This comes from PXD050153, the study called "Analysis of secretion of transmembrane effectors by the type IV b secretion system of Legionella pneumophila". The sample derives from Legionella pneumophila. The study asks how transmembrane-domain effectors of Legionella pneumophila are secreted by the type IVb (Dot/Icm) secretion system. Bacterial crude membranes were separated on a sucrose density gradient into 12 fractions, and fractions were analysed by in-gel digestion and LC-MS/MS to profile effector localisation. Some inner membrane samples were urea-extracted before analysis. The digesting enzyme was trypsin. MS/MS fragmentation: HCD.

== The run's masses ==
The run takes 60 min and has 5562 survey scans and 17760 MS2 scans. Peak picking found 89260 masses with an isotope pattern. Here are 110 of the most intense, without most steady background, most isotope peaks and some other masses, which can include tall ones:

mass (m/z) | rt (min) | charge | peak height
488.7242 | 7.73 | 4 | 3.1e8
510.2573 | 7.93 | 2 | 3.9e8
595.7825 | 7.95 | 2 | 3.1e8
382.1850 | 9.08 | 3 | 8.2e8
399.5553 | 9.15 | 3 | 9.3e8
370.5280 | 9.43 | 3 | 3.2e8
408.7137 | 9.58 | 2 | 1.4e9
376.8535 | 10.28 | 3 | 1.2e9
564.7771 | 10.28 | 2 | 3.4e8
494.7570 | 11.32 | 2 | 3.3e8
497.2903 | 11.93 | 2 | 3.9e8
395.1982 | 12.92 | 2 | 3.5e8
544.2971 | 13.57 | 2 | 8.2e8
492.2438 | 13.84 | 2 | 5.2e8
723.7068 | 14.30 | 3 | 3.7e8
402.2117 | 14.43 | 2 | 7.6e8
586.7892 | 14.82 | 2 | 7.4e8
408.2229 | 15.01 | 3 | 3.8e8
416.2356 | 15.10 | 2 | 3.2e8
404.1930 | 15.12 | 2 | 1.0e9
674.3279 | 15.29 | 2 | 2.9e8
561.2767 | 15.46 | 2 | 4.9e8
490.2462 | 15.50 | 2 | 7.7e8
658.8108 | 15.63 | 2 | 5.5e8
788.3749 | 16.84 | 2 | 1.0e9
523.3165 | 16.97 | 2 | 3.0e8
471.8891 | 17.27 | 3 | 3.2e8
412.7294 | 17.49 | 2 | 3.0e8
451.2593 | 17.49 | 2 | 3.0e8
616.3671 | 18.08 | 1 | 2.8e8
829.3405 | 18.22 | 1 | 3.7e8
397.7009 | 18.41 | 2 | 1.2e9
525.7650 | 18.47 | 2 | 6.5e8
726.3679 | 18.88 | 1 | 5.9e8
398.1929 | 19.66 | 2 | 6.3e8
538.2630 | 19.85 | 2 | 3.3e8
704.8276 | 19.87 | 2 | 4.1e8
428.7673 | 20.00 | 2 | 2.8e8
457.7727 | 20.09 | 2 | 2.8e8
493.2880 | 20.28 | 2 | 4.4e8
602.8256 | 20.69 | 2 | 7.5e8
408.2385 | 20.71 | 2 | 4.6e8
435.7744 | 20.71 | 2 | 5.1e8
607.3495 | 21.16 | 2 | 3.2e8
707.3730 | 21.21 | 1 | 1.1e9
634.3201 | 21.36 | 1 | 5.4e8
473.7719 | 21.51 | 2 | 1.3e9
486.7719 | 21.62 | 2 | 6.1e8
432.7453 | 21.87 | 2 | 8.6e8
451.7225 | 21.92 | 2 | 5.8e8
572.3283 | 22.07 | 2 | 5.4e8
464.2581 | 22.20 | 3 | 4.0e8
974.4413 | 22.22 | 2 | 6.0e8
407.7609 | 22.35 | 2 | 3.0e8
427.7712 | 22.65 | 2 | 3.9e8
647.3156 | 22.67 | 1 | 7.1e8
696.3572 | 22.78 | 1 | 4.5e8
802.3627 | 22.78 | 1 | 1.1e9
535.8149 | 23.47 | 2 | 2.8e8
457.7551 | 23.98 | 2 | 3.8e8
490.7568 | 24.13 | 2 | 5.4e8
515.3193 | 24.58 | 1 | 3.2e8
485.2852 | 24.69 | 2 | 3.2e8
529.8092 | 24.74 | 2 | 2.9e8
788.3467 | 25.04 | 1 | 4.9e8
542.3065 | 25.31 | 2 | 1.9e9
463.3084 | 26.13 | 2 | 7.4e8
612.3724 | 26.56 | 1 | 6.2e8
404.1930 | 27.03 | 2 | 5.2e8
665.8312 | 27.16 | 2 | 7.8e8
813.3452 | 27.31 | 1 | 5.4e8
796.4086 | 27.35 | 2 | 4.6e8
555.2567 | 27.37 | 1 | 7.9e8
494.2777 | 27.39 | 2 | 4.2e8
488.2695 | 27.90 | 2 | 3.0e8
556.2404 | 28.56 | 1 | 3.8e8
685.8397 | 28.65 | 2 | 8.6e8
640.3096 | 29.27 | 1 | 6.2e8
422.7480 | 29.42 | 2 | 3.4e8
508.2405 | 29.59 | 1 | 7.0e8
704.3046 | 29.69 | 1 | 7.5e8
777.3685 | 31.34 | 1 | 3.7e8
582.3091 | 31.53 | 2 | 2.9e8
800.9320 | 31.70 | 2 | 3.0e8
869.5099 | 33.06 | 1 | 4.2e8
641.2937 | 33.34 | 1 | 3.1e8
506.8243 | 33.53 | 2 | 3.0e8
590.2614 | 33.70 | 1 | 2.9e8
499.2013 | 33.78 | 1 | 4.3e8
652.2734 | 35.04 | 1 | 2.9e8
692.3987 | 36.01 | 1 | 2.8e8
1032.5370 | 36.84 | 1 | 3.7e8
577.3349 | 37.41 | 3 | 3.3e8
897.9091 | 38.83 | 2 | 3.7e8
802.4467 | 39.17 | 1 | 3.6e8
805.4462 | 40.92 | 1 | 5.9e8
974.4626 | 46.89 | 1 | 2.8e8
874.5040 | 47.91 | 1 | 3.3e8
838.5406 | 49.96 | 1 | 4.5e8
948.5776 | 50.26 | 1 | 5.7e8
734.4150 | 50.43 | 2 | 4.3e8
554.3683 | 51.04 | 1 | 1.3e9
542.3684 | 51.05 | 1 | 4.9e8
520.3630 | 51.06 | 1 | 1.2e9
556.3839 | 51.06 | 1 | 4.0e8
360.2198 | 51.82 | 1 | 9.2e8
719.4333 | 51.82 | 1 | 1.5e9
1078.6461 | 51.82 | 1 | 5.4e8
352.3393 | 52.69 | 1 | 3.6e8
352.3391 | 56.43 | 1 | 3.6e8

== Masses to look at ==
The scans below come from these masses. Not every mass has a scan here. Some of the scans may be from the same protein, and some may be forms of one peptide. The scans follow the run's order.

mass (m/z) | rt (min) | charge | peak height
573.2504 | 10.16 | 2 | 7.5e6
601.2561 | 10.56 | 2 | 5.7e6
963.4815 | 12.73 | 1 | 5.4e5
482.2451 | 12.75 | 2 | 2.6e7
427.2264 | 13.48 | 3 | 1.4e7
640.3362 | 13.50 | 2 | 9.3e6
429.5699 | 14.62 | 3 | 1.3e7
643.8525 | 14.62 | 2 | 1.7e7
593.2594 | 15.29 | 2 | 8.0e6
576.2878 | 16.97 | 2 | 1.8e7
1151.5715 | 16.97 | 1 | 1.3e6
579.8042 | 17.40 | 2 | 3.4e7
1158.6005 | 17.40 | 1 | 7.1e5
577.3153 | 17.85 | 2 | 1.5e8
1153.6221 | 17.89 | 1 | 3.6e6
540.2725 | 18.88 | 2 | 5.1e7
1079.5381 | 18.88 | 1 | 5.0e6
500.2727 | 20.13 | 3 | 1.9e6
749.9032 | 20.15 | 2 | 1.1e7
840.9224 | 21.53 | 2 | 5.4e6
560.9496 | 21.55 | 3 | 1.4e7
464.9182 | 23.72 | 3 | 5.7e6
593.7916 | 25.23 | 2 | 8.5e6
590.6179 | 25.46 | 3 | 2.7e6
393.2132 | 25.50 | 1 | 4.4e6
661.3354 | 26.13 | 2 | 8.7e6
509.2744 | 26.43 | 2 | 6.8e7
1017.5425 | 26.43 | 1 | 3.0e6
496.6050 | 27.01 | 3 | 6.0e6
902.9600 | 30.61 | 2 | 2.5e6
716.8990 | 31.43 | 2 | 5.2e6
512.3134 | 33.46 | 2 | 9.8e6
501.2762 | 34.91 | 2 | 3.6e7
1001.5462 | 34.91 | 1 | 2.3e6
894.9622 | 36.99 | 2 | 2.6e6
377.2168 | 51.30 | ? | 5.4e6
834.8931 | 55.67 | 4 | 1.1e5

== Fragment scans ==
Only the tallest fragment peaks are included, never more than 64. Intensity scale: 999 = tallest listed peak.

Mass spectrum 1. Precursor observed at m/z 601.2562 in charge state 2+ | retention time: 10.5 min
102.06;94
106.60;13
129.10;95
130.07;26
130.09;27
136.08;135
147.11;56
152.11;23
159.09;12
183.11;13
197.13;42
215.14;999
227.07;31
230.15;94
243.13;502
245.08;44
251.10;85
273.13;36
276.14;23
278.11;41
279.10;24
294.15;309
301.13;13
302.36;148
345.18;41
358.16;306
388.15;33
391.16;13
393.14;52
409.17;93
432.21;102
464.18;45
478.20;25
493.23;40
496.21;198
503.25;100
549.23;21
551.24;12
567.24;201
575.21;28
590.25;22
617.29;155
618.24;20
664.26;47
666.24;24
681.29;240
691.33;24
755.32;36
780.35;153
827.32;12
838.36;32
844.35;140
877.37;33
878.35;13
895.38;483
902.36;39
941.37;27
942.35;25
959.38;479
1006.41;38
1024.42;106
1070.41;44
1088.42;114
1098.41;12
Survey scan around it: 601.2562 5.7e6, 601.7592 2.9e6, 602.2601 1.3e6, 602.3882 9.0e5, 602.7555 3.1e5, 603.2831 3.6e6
Matched peaks: 147.11: y1, 294.15: y2, 409.17: y3, 496.21: y4, 567.24: y5, 681.29: y6, 844.35: y7, 959.38: y8, 1088.42: y9, 243.13: b2, 358.16: b3, 129.10: y1-H2O, 130.09: y1-NH3, 230.15: y2-CH4SO, 276.14: y2-H2O, 345.18: y3-CH4SO, 391.16: y3-H2O, 432.21: y4-CH4SO, 478.20: y4-H2O, 503.25: y5-CH4SO, 549.23: y5-H2O, 617.29: y6-CH4SO, 664.26: y6-NH3, 780.35: y7-CH4SO, 827.32: y7-NH3, 895.38: y8-CH4SO, 941.37: y8-H2O, 942.35: y8-NH3, 1024.42: y9-CH4SO, 1070.41: y9-H2O, 618.24: b5-NH3, 215.14: a2, 227.07: internal-ED-H2O, 245.08: internal-ED, 251.10: internal-DY-CO, 278.11: internal-YN, 279.10: internal-DY, 388.15: internal-NASD, 393.14: internal-DYN, 464.18: internal-DYNA, 102.06: immonium E, 136.08: immonium Y
Possible sequences: {"LEDYNASDM[+15.9949]K": 0.99}

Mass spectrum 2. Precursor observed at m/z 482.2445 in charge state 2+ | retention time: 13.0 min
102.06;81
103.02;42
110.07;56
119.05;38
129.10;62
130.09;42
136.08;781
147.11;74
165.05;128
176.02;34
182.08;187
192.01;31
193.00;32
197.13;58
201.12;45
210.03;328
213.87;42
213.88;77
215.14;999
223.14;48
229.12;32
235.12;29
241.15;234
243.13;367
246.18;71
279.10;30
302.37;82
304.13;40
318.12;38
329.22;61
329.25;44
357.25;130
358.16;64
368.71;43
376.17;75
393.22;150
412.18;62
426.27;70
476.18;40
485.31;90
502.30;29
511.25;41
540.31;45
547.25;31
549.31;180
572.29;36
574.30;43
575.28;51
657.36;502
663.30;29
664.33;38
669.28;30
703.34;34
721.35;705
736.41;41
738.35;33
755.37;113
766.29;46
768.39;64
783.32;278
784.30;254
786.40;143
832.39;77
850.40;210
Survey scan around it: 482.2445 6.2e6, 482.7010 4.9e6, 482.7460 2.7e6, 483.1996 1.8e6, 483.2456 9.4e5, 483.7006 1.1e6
Matched peaks: 147.11: y1, 246.18: y2, 393.22: y3, 549.31: y5, 664.33: y6, 721.35: y7, 850.40: y8, 243.13: b2, 129.10: y1-H2O, 130.09: y1-NH3, 329.22: y3-CH4SO, 485.31: y5-CH4SO, 657.36: y7-CH4SO, 786.40: y8-CH4SO, 832.39: y8-H2O, 215.14: a2, 304.13: internal-GVM[+15.9949], 102.06: immonium E
Possible sequences: {"LEGN[+0.9840]GVM[+15.9949]VK": 0.99}

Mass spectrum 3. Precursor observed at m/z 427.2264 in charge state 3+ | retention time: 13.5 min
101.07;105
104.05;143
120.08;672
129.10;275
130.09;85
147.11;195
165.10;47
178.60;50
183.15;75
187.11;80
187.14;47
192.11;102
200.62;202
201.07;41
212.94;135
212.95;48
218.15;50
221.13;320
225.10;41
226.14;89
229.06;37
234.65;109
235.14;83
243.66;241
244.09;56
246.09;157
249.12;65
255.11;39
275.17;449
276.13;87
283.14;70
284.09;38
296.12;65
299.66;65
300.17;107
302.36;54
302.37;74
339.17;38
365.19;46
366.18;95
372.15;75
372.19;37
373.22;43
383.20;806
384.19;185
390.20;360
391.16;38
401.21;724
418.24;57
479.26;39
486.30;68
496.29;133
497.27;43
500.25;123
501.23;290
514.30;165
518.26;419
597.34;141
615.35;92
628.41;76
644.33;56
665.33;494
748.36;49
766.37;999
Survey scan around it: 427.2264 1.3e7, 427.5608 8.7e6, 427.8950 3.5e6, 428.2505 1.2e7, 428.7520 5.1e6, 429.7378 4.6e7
Matched peaks: 147.11: y1, 218.15: y2, 275.17: y3, 390.20: y4, 518.26: y5, 665.33: y6, 766.37: y7, 300.17: b3, 401.21: b4, 514.30: b5, 615.35: b6, 129.10: y1-H2O, 130.09: y1-NH3, 372.19: y4-H2O, 500.25: y5-H2O, 501.23: y5-NH3, 748.36: y7-H2O, 283.14: b3-NH3, 383.20: b4-H2O, 384.19: b4-NH3, 192.11: b4-H2O(2+), 496.29: b5-H2O, 497.27: b5-NH3, 597.34: b6-H2O, 299.66: b6-NH3(2+), 373.22: a4, 486.30: a5, 221.13: internal-TF-CO, 244.09: internal-QD, 249.12: internal-TF, 276.13: internal-FQ, 372.15: internal-QDGA, 391.16: internal-FQD, 101.07: immonium Q, 120.08: immonium F
Possible sequences: {"KGNTITFQDGAK": 0.99}

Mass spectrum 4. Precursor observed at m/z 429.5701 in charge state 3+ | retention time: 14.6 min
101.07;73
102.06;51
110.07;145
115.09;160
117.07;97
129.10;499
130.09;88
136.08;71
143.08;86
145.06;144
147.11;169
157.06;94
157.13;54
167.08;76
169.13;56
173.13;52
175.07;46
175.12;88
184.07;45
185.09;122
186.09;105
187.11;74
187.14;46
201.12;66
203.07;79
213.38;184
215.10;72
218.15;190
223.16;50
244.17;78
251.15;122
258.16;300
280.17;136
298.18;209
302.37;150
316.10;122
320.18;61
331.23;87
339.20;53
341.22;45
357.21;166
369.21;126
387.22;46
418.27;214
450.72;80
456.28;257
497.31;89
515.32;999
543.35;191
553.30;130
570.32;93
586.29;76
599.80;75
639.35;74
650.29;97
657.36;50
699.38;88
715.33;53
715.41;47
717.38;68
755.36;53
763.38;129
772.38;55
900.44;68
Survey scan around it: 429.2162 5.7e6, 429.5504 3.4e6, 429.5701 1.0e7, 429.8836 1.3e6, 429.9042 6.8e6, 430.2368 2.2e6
Matched peaks: 147.11: y1, 218.15: y2, 331.23: y3, 418.27: y4, 515.32: y5, 258.16: y5(2+), 717.38: y7, 357.21: b3, 456.28: b4, 570.32: b5, 657.36: b6, 772.38: b7, 129.10: y1-H2O, 130.09: y1-NH3, 201.12: y2-NH3, 497.31: y5-H2O, 339.20: b3-H2O, 553.30: b5-NH3, 639.35: b6-H2O, 320.18: b6-H2O(2+), 755.36: b7-NH3, 167.08: internal-PS-H2O, 175.07: internal-SD-CO, 185.09: internal-PS, 187.11: internal-DV-CO, 203.07: internal-SD, 215.10: internal-DV, 280.17: internal-PSL-H2O, 298.18: internal-PSL, 369.21: internal-PSLA
Possible sequences: {"KIDVNSDPSLAK": 0.99}

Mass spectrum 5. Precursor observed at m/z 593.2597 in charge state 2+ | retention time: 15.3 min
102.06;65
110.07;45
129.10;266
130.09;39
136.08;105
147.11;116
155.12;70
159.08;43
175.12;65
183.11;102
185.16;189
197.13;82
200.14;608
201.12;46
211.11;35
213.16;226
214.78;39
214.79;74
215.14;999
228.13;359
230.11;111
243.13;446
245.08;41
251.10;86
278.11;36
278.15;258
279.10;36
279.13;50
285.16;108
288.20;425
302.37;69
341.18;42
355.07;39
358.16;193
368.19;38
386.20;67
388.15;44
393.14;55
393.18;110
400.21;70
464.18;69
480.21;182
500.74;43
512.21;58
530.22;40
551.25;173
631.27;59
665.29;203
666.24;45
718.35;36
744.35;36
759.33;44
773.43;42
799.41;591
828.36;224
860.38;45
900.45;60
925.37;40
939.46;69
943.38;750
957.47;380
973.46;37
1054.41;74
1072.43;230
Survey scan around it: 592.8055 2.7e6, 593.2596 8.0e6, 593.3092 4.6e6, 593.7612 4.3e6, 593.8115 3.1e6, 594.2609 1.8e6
Against scan 1, the neutral mass is about 15.99 Da lighter. Recurring here: scan 1's b2, b3 and y1. Moved by the same mass: scan 1's y2 to 278.15, y3 to 393.18, y4 to 480.21, y5 to 551.25, y6 to 665.29.
Matched peaks: 147.11: y1, 278.15: y2, 393.18: y3, 480.21: y4, 551.25: y5, 665.29: y6, 828.36: y7, 943.38: y8, 1072.43: y9, 243.13: b2, 358.16: b3, 129.10: y1-H2O, 130.09: y1-NH3, 925.37: y8-H2O, 1054.41: y9-H2O, 215.14: a2, 159.08: internal-AS, 245.08: internal-ED, 251.10: internal-DY-CO, 278.11: internal-YN, 279.10: internal-DY, 388.15: internal-NASD, 393.14: internal-DYN, 464.18: internal-DYNA, 102.06: immonium E, 136.08: immonium Y
Possible sequences: {"LEDYNASDMK": 0.99}

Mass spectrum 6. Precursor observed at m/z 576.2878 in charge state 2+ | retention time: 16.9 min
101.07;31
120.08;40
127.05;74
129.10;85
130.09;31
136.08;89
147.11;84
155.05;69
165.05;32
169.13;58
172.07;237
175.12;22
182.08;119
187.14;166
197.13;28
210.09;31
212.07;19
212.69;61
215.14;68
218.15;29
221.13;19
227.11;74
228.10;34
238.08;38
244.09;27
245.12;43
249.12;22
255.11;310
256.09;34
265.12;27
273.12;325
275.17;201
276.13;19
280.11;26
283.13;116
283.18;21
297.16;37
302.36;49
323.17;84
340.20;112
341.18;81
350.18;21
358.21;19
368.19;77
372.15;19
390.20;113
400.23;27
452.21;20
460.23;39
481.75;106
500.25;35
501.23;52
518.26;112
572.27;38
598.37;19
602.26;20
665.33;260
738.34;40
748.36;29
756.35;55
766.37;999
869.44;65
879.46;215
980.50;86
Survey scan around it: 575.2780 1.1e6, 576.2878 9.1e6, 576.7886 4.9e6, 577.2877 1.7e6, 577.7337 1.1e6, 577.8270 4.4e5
Compared with scan 3, the neutral mass is about 128.10 Da lighter. Recurring here: that scan's y1, y2, y3, y4, y5, y6 and y7. Shifted by that mass: scan 3's b3 to 172.07 (b2 here), b4 to 273.12 (b3 here).
Matched peaks: 147.11: y1, 218.15: y2, 275.17: y3, 390.20: y4, 518.26: y5, 665.33: y6, 766.37: y7, 879.46: y8, 980.50: y9, 172.07: b2, 273.12: b3, 129.10: y1-H2O, 130.09: y1-NH3, 500.25: y5-H2O, 501.23: y5-NH3, 748.36: y7-H2O, 481.75: y9-H2O(2+), 155.05: b2-NH3, 255.11: b3-H2O, 256.09: b3-NH3, 368.19: b4-H2O, 245.12: a3, 187.14: internal-TI-CO, 197.13: internal-TI-H2O, 215.14: internal-TI, 221.13: internal-TF-CO, 244.09: internal-QD, 249.12: internal-TF, 276.13: internal-FQ, 372.15: internal-QDGA, 101.07: immonium Q, 120.08: immonium F
Possible sequences: {"GNTITFQDGAK": 0.99}

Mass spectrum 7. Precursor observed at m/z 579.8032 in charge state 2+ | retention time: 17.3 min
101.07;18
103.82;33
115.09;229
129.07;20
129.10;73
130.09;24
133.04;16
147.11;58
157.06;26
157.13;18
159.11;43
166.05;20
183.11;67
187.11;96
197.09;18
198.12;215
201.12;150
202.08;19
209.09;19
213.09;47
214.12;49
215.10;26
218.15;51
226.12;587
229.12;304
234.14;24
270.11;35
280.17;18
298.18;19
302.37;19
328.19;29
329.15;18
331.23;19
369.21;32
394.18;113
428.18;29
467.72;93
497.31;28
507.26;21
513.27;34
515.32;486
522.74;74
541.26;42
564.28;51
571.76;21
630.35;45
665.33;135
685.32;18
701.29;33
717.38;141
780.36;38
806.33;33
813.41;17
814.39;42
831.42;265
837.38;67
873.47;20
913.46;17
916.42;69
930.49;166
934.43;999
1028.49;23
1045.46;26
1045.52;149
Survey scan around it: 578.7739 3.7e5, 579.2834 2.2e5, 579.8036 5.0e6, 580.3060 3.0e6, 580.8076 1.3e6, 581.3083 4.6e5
Relative to scan 4, the neutral mass is about 128.10 Da lighter. Shared peaks include that scan's y1, y2, y3, y5 and y7. Moved by the same mass: that scan's b3 to 229.12 (b2 here), b4 to 328.19 (b3 here).
Matched peaks: 147.11: y1, 218.15: y2, 331.23: y3, 515.32: y5, 630.35: y6, 717.38: y7, 831.42: y8, 930.49: y9, 1045.52: y10, 229.12: b2, 328.19: b3, 129.10: y1-H2O, 130.09: y1-NH3, 497.31: y5-H2O, 813.41: y8-H2O, 814.39: y8-NH3, 913.46: y9-NH3, 1028.49: y10-NH3, 201.12: a2, 280.17: internal-PSL-H2O, 298.18: internal-PSL, 329.15: internal-DVN, 369.21: internal-PSLA
Possible sequences: {"IDVNSDPSLAK": 0.99}

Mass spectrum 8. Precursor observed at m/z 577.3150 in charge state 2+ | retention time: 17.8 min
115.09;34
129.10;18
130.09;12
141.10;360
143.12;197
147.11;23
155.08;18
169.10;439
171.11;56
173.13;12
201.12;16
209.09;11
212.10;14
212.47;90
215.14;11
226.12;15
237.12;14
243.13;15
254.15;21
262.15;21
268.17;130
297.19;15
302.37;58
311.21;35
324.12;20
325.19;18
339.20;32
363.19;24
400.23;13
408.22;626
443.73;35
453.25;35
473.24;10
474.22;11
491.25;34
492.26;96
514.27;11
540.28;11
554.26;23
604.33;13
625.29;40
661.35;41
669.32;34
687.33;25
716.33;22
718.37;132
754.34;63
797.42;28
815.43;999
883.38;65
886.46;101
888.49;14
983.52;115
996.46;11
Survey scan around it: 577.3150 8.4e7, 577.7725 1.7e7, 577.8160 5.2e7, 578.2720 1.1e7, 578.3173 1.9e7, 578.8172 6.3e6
Matched peaks: 147.11: y1, 363.19: y3, 491.25: y4, 604.33: y5, 661.35: y6, 718.37: y7, 815.43: y8, 408.22: y8(2+), 886.46: y9, 443.73: y9(2+), 983.52: y10, 492.26: y10(2+), 171.11: b2, 268.17: b3, 339.20: b4, 129.10: y1-H2O, 130.09: y1-NH3, 473.24: y4-H2O, 474.22: y4-NH3, 797.42: y8-H2O, 143.12: a2, 311.21: a4, 141.10: internal-PA-CO, 155.08: internal-PG, 169.10: internal-PA, 212.10: internal-PGG, 226.12: internal-APG, 325.19: internal-PGGI, 453.25: internal-PGGIQ, 540.28: internal-PGGIQS
Possible sequences: {"GLPAPGGIQSEK": 0.99}

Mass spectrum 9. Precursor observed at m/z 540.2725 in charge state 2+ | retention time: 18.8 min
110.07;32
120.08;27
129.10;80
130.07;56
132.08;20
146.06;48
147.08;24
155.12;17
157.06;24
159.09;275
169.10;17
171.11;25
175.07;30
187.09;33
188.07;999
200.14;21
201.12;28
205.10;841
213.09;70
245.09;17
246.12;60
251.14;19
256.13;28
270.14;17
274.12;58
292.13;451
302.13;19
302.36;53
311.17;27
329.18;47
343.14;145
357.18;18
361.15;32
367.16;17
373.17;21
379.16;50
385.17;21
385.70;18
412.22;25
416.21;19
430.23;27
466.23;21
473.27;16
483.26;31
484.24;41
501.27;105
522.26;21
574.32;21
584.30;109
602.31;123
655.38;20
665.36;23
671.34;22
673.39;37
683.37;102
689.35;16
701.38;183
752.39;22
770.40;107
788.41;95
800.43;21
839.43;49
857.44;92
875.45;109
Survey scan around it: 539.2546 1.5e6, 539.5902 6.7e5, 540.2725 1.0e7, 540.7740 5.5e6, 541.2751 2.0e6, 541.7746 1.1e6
Matched peaks: 205.10: y1, 292.13: y2, 379.16: y3, 200.14: b2, 329.18: b3, 430.23: b4, 501.27: b5, 251.14: b5(2+), 602.31: b6, 701.38: b7, 788.41: b8, 875.45: b9, 187.09: y1-H2O, 274.12: y2-H2O, 361.15: y3-H2O, 311.17: b3-H2O, 412.22: b4-H2O, 483.26: b5-H2O, 484.24: b5-NH3, 584.30: b6-H2O, 683.37: b7-H2O, 770.40: b8-H2O, 385.70: b8-H2O(2+), 857.44: b9-H2O, 473.27: a5, 574.32: a6, 673.39: a7, 147.08: internal-SS-CO, 157.06: internal-SS-H2O, 175.07: internal-SS, 201.12: internal-TV, 302.13: internal-AET, 373.17: internal-AETA, 159.09: immonium W
Possible sequences: {"KAETATVSSW": 0.99}

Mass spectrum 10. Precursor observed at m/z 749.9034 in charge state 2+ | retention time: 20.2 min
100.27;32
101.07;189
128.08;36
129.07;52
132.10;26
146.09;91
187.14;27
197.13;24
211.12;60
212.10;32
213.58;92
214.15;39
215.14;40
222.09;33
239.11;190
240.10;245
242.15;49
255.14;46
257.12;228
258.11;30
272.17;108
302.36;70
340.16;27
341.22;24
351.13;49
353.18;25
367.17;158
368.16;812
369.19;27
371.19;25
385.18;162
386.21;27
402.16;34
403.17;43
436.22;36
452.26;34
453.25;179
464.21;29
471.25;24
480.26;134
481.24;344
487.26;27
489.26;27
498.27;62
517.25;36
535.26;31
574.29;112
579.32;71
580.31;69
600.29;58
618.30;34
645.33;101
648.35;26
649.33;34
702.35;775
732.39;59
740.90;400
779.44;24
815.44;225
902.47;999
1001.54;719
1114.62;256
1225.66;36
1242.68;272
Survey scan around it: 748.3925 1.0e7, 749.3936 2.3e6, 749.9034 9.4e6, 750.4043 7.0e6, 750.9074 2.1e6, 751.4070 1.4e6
Matched peaks: 272.17: y2, 386.21: y3, 487.26: y4, 574.29: y5, 645.33: y6, 702.35: y7, 815.44: y8, 902.47: y9, 1001.54: y10, 1114.62: y11, 1242.68: y12, 257.12: b2, 385.18: b3, 498.27: b4, 255.14: y2-NH3, 369.19: y3-NH3, 1225.66: y12-NH3, 239.11: b2-H2O, 240.10: b2-NH3, 367.17: b3-H2O, 368.16: b3-NH3, 480.26: b4-H2O, 481.24: b4-NH3, 579.32: b5-H2O, 580.31: b5-NH3, 779.44: b7-H2O, 101.07: a1, 740.90: prec-H2O(2+), 129.07: internal-GA, 212.10: internal-NP, 214.15: internal-QI-CO, 242.15: internal-QI, 341.22: internal-QIV
Possible sequences: {"QQQIVSIGASTNPR": 0.99}

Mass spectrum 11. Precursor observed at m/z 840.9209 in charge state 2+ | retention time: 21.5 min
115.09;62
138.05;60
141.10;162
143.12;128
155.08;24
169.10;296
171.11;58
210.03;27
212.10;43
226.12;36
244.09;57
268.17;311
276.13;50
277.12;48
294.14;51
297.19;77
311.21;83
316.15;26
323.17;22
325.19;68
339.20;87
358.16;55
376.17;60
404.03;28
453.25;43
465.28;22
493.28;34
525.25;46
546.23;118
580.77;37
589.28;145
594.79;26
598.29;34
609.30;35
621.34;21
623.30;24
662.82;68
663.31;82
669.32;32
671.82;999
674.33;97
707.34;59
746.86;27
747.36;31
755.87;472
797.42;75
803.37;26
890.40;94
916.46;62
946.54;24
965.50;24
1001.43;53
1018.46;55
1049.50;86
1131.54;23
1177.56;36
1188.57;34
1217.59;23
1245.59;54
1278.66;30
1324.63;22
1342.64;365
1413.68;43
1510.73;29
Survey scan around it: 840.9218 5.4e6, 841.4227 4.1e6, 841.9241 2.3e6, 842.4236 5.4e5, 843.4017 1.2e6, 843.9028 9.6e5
Compared with scan 8, the neutral mass is about 527.21 Da heavier. Recurring here: that scan's b2, b3 and b4. Moved by the same mass: scan 8's y1 to 674.33 (y5 here), y3 to 890.40 (y7 here), y4 to 1018.46 (y8 here), y5 to 1131.54 (y9 here), y6 to 1188.57 (y10 here).
Matched peaks: 294.14: y2, 546.23: y4, 674.33: y5, 803.37: y6, 890.40: y7, 1018.46: y8, 1131.54: y9, 1188.57: y10, 594.79: y10(2+), 1245.59: y11, 623.30: y11(2+), 1342.64: y12, 671.82: y12(2+), 1413.68: y13, 707.34: y13(2+), 1510.73: y14, 755.87: y14(2+), 171.11: b2, 268.17: b3, 339.20: b4, 493.28: b6, 276.13: y2-H2O, 277.12: y2-NH3, 1001.43: y8-NH3, 1324.63: y12-H2O, 662.82: y12-H2O(2+), 663.31: y12-NH3(2+), 746.86: y14-H2O(2+), 747.36: y14-NH3(2+), 143.12: a2, 311.21: a4, 465.28: a6, 141.10: internal-PA-CO, 155.08: internal-PG, 169.10: internal-PA, 212.10: internal-PGG, 226.12: internal-APG, 244.09: internal-DQ, 323.17: internal-PAPG, 325.19: internal-PGGI, 453.25: internal-PGGIQ
Possible sequences: {"GLPAPGGIQSEKHDQF": 0.99}

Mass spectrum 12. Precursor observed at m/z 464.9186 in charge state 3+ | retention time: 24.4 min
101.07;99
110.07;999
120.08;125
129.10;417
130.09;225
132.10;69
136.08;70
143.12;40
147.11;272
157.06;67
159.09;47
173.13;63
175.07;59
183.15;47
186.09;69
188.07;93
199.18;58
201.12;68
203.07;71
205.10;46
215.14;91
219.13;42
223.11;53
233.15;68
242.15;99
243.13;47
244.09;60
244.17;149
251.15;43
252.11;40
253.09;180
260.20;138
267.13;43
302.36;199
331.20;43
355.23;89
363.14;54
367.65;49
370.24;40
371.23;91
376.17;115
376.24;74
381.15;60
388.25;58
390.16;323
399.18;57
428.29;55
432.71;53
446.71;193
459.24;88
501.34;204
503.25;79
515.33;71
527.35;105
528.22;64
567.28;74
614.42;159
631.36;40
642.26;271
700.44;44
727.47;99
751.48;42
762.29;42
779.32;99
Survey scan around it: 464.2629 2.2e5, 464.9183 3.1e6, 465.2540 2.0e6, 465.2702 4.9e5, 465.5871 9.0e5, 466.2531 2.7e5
Matched peaks: 147.11: y1, 260.20: y2, 388.25: y3, 501.34: y4, 614.42: y5, 751.48: y6, 376.24: y6(2+), 253.09: b2, 381.15: b3, 528.22: b4, 642.26: b5, 779.32: b6, 390.16: b6(2+), 446.71: b7(2+), 503.25: b8(2+), 567.28: b9(2+), 129.10: y1-H2O, 130.09: y1-NH3, 370.24: y3-H2O, 371.23: y3-NH3, 363.14: b3-H2O, 762.29: b6-NH3, 459.24: prec-NH3(3+), 242.15: internal-IQ, 244.09: internal-DQ, 251.15: internal-HL, 252.11: internal-NH, 355.23: internal-LIQ, 399.18: internal-FNH, 101.07: immonium Q, 110.07: immonium H, 120.08: immonium F
Possible sequences: {"HDQFNHLIQLK": 0.99}

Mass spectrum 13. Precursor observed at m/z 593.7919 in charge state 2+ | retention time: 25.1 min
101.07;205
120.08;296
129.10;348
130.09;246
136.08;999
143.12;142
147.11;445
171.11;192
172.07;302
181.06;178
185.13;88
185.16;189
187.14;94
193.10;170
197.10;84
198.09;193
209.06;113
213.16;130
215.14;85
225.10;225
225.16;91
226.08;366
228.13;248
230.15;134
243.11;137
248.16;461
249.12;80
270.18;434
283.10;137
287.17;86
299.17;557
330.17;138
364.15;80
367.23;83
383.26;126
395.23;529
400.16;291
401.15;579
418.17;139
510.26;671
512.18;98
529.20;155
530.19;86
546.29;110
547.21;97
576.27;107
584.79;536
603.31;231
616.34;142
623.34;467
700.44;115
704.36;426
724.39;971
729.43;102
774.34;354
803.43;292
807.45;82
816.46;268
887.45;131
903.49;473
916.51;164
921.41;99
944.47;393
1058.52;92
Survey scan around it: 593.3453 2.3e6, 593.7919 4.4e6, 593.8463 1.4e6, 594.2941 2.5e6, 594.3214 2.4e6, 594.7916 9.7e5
Matched peaks: 147.11: y1, 248.16: y2, 395.23: y3, 510.26: y4, 623.34: y5, 724.39: y6, 887.45: y7, 944.47: y8, 1058.52: y9, 243.11: b2, 129.10: y1-H2O, 130.09: y1-NH3, 230.15: y2-H2O, 225.10: b2-H2O, 226.08: b2-NH3, 283.10: b3-NH3, 547.21: b5-NH3, 774.34: b7-H2O, 921.41: b8-H2O, 101.07: a1, 584.79: prec-H2O(2+), 172.07: internal-NG, 187.14: internal-TI-CO, 215.14: internal-TI, 249.12: internal-FT, 330.17: internal-TID, 364.15: internal-DFT, 120.08: immonium F, 136.08: immonium Y
Possible sequences: {"QNGYTIDFTK": 0.99}

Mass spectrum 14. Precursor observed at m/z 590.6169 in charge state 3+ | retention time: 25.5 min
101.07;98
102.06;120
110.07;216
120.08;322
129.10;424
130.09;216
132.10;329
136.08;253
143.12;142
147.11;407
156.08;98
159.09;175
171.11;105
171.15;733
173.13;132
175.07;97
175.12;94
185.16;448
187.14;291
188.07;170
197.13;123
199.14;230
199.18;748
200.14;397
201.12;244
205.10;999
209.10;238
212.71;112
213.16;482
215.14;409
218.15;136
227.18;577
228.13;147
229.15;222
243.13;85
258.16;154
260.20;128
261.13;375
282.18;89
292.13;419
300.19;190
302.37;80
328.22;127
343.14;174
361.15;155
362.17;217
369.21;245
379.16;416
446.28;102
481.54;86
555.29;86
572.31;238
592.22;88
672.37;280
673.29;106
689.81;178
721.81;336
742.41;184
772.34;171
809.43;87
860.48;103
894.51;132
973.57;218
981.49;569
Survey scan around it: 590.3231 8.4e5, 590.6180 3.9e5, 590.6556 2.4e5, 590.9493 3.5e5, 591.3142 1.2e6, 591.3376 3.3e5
Matched peaks: 147.11: y1, 260.20: y2, 446.28: y3, 672.37: y5, 809.43: y6, 673.29: y10(2+), 721.81: y11(2+), 481.54: y11(3+), 772.34: y12(2+), 227.18: b2, 328.22: b3, 129.10: y1-H2O, 130.09: y1-NH3, 689.81: y11-CH4SO(2+), 199.18: a2, 102.06: immonium E, 110.07: immonium H, 159.09: immonium W
Possible sequences: {"ILTPC[+57.0215]M[+15.9949]NDHPEWIK": 0.99}

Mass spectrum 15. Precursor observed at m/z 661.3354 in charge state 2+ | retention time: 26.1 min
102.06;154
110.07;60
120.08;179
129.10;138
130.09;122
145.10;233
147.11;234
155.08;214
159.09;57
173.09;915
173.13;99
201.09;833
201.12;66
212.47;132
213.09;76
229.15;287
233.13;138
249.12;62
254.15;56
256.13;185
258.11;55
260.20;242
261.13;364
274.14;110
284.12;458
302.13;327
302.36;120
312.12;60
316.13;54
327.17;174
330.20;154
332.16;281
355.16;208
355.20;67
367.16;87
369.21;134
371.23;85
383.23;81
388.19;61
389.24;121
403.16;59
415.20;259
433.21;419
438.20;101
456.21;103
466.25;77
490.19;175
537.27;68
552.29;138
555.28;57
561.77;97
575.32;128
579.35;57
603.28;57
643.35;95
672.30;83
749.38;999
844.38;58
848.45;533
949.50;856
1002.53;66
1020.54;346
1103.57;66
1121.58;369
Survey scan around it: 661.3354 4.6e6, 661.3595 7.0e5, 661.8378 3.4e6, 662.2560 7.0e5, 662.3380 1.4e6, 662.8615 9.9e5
Matched peaks: 147.11: y1, 260.20: y2, 389.24: y3, 575.32: y4, 749.38: y6, 848.45: y7, 949.50: y8, 1020.54: y9, 1121.58: y10, 201.09: b2, 302.13: b3, 129.10: y1-H2O, 130.09: y1-NH3, 371.23: y3-H2O, 466.25: y8-H2O(2+), 1002.53: y9-H2O, 1103.57: y10-H2O, 552.29: y10-H2O(2+), 284.12: b3-H2O, 355.16: b4-H2O, 456.21: b5-H2O, 555.28: b6-H2O, 173.09: a2, 274.14: a3, 173.13: internal-TV-CO, 201.12: internal-TV, 316.13: internal-WE, 403.16: internal-SWE, 490.19: internal-SSWE, 102.06: immonium E, 159.09: immonium W
Possible sequences: {"AETATVSSWEIK": 0.99}

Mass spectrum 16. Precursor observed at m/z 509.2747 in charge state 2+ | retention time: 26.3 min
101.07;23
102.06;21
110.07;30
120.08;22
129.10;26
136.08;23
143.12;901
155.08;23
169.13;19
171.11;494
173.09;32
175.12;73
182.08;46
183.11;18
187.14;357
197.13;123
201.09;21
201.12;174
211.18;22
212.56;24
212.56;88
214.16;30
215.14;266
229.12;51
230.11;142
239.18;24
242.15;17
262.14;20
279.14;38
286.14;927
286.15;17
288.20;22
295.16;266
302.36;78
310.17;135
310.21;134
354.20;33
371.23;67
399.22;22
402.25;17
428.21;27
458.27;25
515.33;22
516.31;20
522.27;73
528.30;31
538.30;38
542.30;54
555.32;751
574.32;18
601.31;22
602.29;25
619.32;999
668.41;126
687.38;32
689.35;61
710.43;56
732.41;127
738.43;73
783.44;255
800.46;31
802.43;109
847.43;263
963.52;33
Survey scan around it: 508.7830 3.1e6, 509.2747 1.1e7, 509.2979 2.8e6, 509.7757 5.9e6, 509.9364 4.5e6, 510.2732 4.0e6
Matched peaks: 175.12: y1, 288.20: y2, 522.27: y4, 619.32: y5, 310.17: y5(2+), 732.41: y6, 847.43: y7, 171.11: b2, 286.14: b3, 399.22: b4, 458.27: y4-CH4SO, 555.32: y5-CH4SO, 601.31: y5-H2O, 602.29: y5-NH3, 668.41: y6-CH4SO, 783.44: y7-CH4SO, 143.12: a2, 371.23: a4, 201.12: internal-ID-CO, 229.12: internal-ID
Possible sequences: {"GIDLPSM[+15.9949]IR": 0.99}

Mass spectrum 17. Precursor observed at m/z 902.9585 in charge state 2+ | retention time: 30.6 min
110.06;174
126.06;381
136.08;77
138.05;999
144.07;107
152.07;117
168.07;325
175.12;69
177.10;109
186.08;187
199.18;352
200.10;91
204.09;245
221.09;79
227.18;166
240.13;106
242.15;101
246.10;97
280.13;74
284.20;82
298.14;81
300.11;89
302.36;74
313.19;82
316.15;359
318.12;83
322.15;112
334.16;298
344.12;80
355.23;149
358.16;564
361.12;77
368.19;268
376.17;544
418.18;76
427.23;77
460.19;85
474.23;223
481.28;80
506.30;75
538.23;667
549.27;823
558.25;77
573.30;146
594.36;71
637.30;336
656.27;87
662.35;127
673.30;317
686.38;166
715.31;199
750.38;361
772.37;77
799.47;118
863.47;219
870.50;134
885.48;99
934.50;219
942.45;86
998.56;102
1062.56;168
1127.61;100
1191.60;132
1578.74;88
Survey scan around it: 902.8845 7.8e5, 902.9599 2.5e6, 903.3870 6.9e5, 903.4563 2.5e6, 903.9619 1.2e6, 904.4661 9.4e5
Matched peaks: 175.12: y1, 322.15: y2, 538.23: y4, 637.30: y5, 750.38: y6, 863.47: y7, 934.50: y8, 1062.56: y9, 1191.60: y10, 1578.74: y14, 227.18: b2, 284.20: b3, 942.45: b9, 474.23: y4-CH4SO, 573.30: y5-CH4SO, 686.38: y6-CH4SO, 799.47: y7-CH4SO, 870.50: y8-CH4SO, 998.56: y9-CH4SO, 1127.61: y10-CH4SO, 199.18: a2, 298.14: internal-VSE-H2O, 313.19: internal-QAL, 316.15: internal-VSE
Possible sequences: {"ILGSNEEQALLVSEM[+15.9949]R": 0.99}

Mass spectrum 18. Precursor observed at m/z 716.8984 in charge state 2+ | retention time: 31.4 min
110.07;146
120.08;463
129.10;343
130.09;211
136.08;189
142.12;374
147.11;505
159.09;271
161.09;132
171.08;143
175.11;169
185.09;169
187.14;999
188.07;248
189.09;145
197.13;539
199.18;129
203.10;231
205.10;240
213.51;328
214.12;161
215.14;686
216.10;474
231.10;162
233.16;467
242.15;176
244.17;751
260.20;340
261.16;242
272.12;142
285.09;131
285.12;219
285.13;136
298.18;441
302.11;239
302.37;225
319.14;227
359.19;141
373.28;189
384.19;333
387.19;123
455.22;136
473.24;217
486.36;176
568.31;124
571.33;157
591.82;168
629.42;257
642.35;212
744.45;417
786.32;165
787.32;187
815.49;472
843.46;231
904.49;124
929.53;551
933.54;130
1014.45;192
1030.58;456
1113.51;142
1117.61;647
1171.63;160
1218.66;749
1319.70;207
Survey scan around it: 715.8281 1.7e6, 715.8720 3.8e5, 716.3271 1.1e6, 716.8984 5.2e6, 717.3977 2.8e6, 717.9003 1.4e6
Matched peaks: 147.11: y1, 260.20: y2, 373.28: y3, 486.36: y4, 629.42: y5, 744.45: y6, 815.49: y7, 929.53: y8, 1030.58: y9, 1117.61: y10, 1218.66: y11, 1319.70: y12, 215.14: b2, 129.10: y1-H2O, 130.09: y1-NH3, 197.13: b2-H2O, 298.18: b3-H2O, 187.14: a2, 161.09: internal-TS-CO, 171.08: internal-TS-H2O, 175.11: internal-TT-CO, 185.09: internal-TT-H2O, 189.09: internal-TS, 203.10: internal-TT, 216.10: internal-TN
Possible sequences: {"ITTSTNADE[+14.0157]LLLK": 0.90}

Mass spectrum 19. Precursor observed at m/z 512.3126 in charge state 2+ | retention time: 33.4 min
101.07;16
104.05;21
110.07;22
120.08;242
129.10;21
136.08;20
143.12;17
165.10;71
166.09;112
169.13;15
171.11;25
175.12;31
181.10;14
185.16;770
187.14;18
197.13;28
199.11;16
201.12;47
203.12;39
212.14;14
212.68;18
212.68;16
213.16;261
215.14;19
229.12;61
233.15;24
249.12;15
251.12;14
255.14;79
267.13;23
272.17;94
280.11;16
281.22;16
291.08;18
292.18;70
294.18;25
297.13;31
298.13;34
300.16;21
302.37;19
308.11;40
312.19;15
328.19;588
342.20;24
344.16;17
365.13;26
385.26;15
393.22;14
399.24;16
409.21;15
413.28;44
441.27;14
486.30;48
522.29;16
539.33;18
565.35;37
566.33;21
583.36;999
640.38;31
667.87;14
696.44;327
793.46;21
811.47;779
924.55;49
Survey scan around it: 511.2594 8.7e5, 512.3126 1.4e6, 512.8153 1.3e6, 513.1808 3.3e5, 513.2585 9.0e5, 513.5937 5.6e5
Matched peaks: 175.12: y1, 272.17: y2, 385.26: y3, 486.30: y4, 583.36: y5, 292.18: y5(2+), 696.44: y6, 811.47: y7, 924.55: y8, 213.16: b2, 328.19: b3, 441.27: b4, 255.14: y2-NH3, 565.35: y5-H2O, 566.33: y5-NH3, 793.46: y7-H2O, 185.16: a2, 413.28: a4, 171.11: internal-PT-CO, 181.10: internal-PT-H2O, 187.14: internal-TI-CO, 197.13: internal-TI-H2O, 199.11: internal-PT, 201.12: internal-ID-CO, 215.14: internal-TI, 229.12: internal-ID, 294.18: internal-LPT-H2O, 312.19: internal-LPT, 342.20: internal-IDL
Possible sequences: {"VIDLPTIPR": 0.99}

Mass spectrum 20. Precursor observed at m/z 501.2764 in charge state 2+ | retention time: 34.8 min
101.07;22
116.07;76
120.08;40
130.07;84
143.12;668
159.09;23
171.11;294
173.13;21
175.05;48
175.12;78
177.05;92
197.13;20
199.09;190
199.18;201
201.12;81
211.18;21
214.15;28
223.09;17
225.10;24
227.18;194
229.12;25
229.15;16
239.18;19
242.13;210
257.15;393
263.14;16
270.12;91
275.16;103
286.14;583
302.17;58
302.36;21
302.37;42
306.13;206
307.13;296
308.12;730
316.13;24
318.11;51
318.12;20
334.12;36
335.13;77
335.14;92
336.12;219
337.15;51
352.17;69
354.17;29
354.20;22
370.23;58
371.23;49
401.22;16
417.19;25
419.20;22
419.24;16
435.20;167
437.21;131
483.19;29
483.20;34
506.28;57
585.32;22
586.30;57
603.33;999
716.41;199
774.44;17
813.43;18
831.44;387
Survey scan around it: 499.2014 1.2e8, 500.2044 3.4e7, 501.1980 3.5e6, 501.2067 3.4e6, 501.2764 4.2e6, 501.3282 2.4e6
Compared with scan 16, this peptide measures about 16.00 Da lighter. Recurring here: that scan's b2, b3 and y1. Shifted by that mass, divided by the ion's charge: scan 16's y4 to 506.28, y5 to 603.33, y5(2+) to 302.17, y6 to 716.41, y7 to 831.44.
Matched peaks: 175.12: y1, 419.24: y3, 506.28: y4, 603.33: y5, 302.17: y5(2+), 716.41: y6, 831.44: y7, 171.11: b2, 286.14: b3, 585.32: y5-H2O, 586.30: y5-NH3, 813.43: y7-H2O, 143.12: a2, 201.12: internal-ID-CO, 229.12: internal-ID, 316.13: internal-PSM
Possible sequences: {"GIDLPSMIR": 0.99}

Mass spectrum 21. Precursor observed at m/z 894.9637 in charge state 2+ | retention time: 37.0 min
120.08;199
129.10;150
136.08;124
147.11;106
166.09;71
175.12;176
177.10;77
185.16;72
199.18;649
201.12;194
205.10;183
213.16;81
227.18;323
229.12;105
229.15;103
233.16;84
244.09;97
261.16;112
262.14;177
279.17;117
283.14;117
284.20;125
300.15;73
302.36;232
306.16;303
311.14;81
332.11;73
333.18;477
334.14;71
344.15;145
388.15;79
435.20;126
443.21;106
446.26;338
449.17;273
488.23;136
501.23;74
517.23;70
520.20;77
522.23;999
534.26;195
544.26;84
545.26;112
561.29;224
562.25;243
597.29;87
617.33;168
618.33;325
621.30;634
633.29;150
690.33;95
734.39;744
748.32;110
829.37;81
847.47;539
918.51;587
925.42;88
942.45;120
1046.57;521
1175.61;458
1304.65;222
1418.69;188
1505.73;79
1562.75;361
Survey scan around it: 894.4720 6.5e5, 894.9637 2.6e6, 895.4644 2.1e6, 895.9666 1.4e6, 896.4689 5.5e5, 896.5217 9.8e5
Against scan 17, the neutral mass is about 15.99 Da lighter. Recurring here: that scan's b2, b3, b9 and y1. Shifted by that mass: that scan's y2 to 306.16, y4 to 522.23, y5 to 621.30, y6 to 734.39, y7 to 847.47.
Matched peaks: 175.12: y1, 306.16: y2, 435.20: y3, 522.23: y4, 621.30: y5, 734.39: y6, 847.47: y7, 918.51: y8, 1046.57: y9, 1175.61: y10, 1304.65: y11, 1418.69: y12, 1505.73: y13, 1562.75: y14, 227.18: b2, 284.20: b3, 942.45: b9, 597.29: b6-NH3, 925.42: b9-NH3, 199.18: a2, 185.16: internal-LV-CO, 213.16: internal-LV, 244.09: internal-NE, 388.15: internal-GSNE
Possible sequences: {"ILGSNEEQALLVSEMR": 0.99}

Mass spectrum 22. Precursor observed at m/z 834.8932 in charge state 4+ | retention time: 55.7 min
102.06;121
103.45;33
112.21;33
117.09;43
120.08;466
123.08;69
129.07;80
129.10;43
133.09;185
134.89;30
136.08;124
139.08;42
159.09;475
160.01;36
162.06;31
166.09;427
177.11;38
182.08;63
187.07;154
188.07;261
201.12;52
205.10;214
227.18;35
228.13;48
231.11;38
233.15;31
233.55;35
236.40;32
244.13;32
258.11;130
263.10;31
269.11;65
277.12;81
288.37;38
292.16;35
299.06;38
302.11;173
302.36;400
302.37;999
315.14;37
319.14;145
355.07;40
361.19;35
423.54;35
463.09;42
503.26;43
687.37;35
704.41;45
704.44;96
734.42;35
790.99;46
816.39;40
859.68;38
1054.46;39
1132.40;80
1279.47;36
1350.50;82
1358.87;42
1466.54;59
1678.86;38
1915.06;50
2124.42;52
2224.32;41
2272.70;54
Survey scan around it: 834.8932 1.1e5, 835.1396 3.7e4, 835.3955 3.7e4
Matched peaks: -
Possible sequences: unassigned

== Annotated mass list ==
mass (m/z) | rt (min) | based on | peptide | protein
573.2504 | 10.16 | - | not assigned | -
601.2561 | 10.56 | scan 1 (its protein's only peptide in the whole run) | LEDYNASDM[+15.9949]K | Alpha/beta hydrolase (A0A2S6EV74) (rests on one peptide)
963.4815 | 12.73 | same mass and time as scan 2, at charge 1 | LEGN[+0.9840]GVM[+15.9949]VK | Outer-membrane lipoprotein LolB (Q5ZY27)
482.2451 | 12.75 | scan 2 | LEGN[+0.9840]GVM[+15.9949]VK | Outer-membrane lipoprotein LolB (Q5ZY27)
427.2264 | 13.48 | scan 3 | KGNTITFQDGAK | Outer-membrane lipoprotein LolB (Q5ZY27)
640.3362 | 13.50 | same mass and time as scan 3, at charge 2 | KGNTITFQDGAK | Outer-membrane lipoprotein LolB (Q5ZY27)
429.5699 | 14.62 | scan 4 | KIDVNSDPSLAK | lptE
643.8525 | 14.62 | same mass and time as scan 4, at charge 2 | KIDVNSDPSLAK | lptE
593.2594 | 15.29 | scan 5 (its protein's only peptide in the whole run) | LEDYNASDMK | Alpha/beta hydrolase (A0A2S6EV74) (rests on one peptide)
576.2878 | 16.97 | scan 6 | GNTITFQDGAK | Outer-membrane lipoprotein LolB (Q5ZY27)
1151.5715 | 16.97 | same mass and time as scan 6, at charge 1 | GNTITFQDGAK | Outer-membrane lipoprotein LolB (Q5ZY27)
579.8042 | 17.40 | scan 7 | IDVNSDPSLAK | lptE
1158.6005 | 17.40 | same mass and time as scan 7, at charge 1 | IDVNSDPSLAK | lptE
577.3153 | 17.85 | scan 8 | GLPAPGGIQSEK | Outer-membrane lipoprotein LolB (Q5ZY27)
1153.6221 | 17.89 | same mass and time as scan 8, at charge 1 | GLPAPGGIQSEK | Outer-membrane lipoprotein LolB (Q5ZY27)
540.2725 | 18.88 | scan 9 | KAETATVSSW | Outer-membrane lipoprotein LolB (Q5ZY27)
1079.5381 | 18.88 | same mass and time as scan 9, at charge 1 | KAETATVSSW | Outer-membrane lipoprotein LolB (Q5ZY27)
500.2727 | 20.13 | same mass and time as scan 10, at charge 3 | QQQIVSIGASTNPR | lptE
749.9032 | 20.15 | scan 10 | QQQIVSIGASTNPR | lptE
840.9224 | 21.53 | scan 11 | GLPAPGGIQSEKHDQF | Outer-membrane lipoprotein LolB (Q5ZY27)
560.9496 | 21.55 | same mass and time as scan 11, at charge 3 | GLPAPGGIQSEKHDQF | Outer-membrane lipoprotein LolB (Q5ZY27)
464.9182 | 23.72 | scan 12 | HDQFNHLIQLK | Outer-membrane lipoprotein LolB (Q5ZY27)
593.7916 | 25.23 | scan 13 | QNGYTIDFTK | Outer-membrane lipoprotein LolB (Q5ZY27)
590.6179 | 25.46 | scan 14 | ILTPC[+57.0215]M[+15.9949]NDHPEWIK | hemH
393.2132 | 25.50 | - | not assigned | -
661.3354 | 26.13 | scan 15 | AETATVSSWEIK | Outer-membrane lipoprotein LolB (Q5ZY27)
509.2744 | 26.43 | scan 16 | GIDLPSM[+15.9949]IR | Outer-membrane lipoprotein LolB (Q5ZY27)
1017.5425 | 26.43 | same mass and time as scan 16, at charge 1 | GIDLPSM[+15.9949]IR | Outer-membrane lipoprotein LolB (Q5ZY27)
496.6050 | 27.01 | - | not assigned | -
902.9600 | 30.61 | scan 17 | ILGSNEEQALLVSEM[+15.9949]R | lptE
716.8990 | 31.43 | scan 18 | ITTSTNADE[+14.0157]LLLK | Outer-membrane lipoprotein LolB (Q5ZY27)
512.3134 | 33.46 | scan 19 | VIDLPTIPR | hemH
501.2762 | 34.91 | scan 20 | GIDLPSMIR | Outer-membrane lipoprotein LolB (Q5ZY27)
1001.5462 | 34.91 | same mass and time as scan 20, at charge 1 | GIDLPSMIR | Outer-membrane lipoprotein LolB (Q5ZY27)
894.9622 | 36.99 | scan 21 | ILGSNEEQALLVSEMR | lptE
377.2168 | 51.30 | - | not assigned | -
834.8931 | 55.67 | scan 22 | not assigned | -

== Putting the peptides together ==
- Scans 2, 3, 6, 8, 9, 11, 12, 13, 15, 16, 18 and 20: 11 peptides of Outer-membrane lipoprotein LolB (lpg0547, Q5ZY27). These scans cover residues 39-51, 95-119, 136-168 and 174-191 of its 199 residues.
- Scans 4, 7, 10, 17 and 21: 4 peptides of LPS-assembly lipoprotein LptE (lptE, A0A2S6EZ63). These scans cover residues 60-71, 82-95 and 134-149 of its 163 residues.
- Scans 14 and 19: 2 peptides of Ferrochelatase (hemH, Q5ZYE7). These scans cover residues 34-42 and 308-321 of its 331 residues.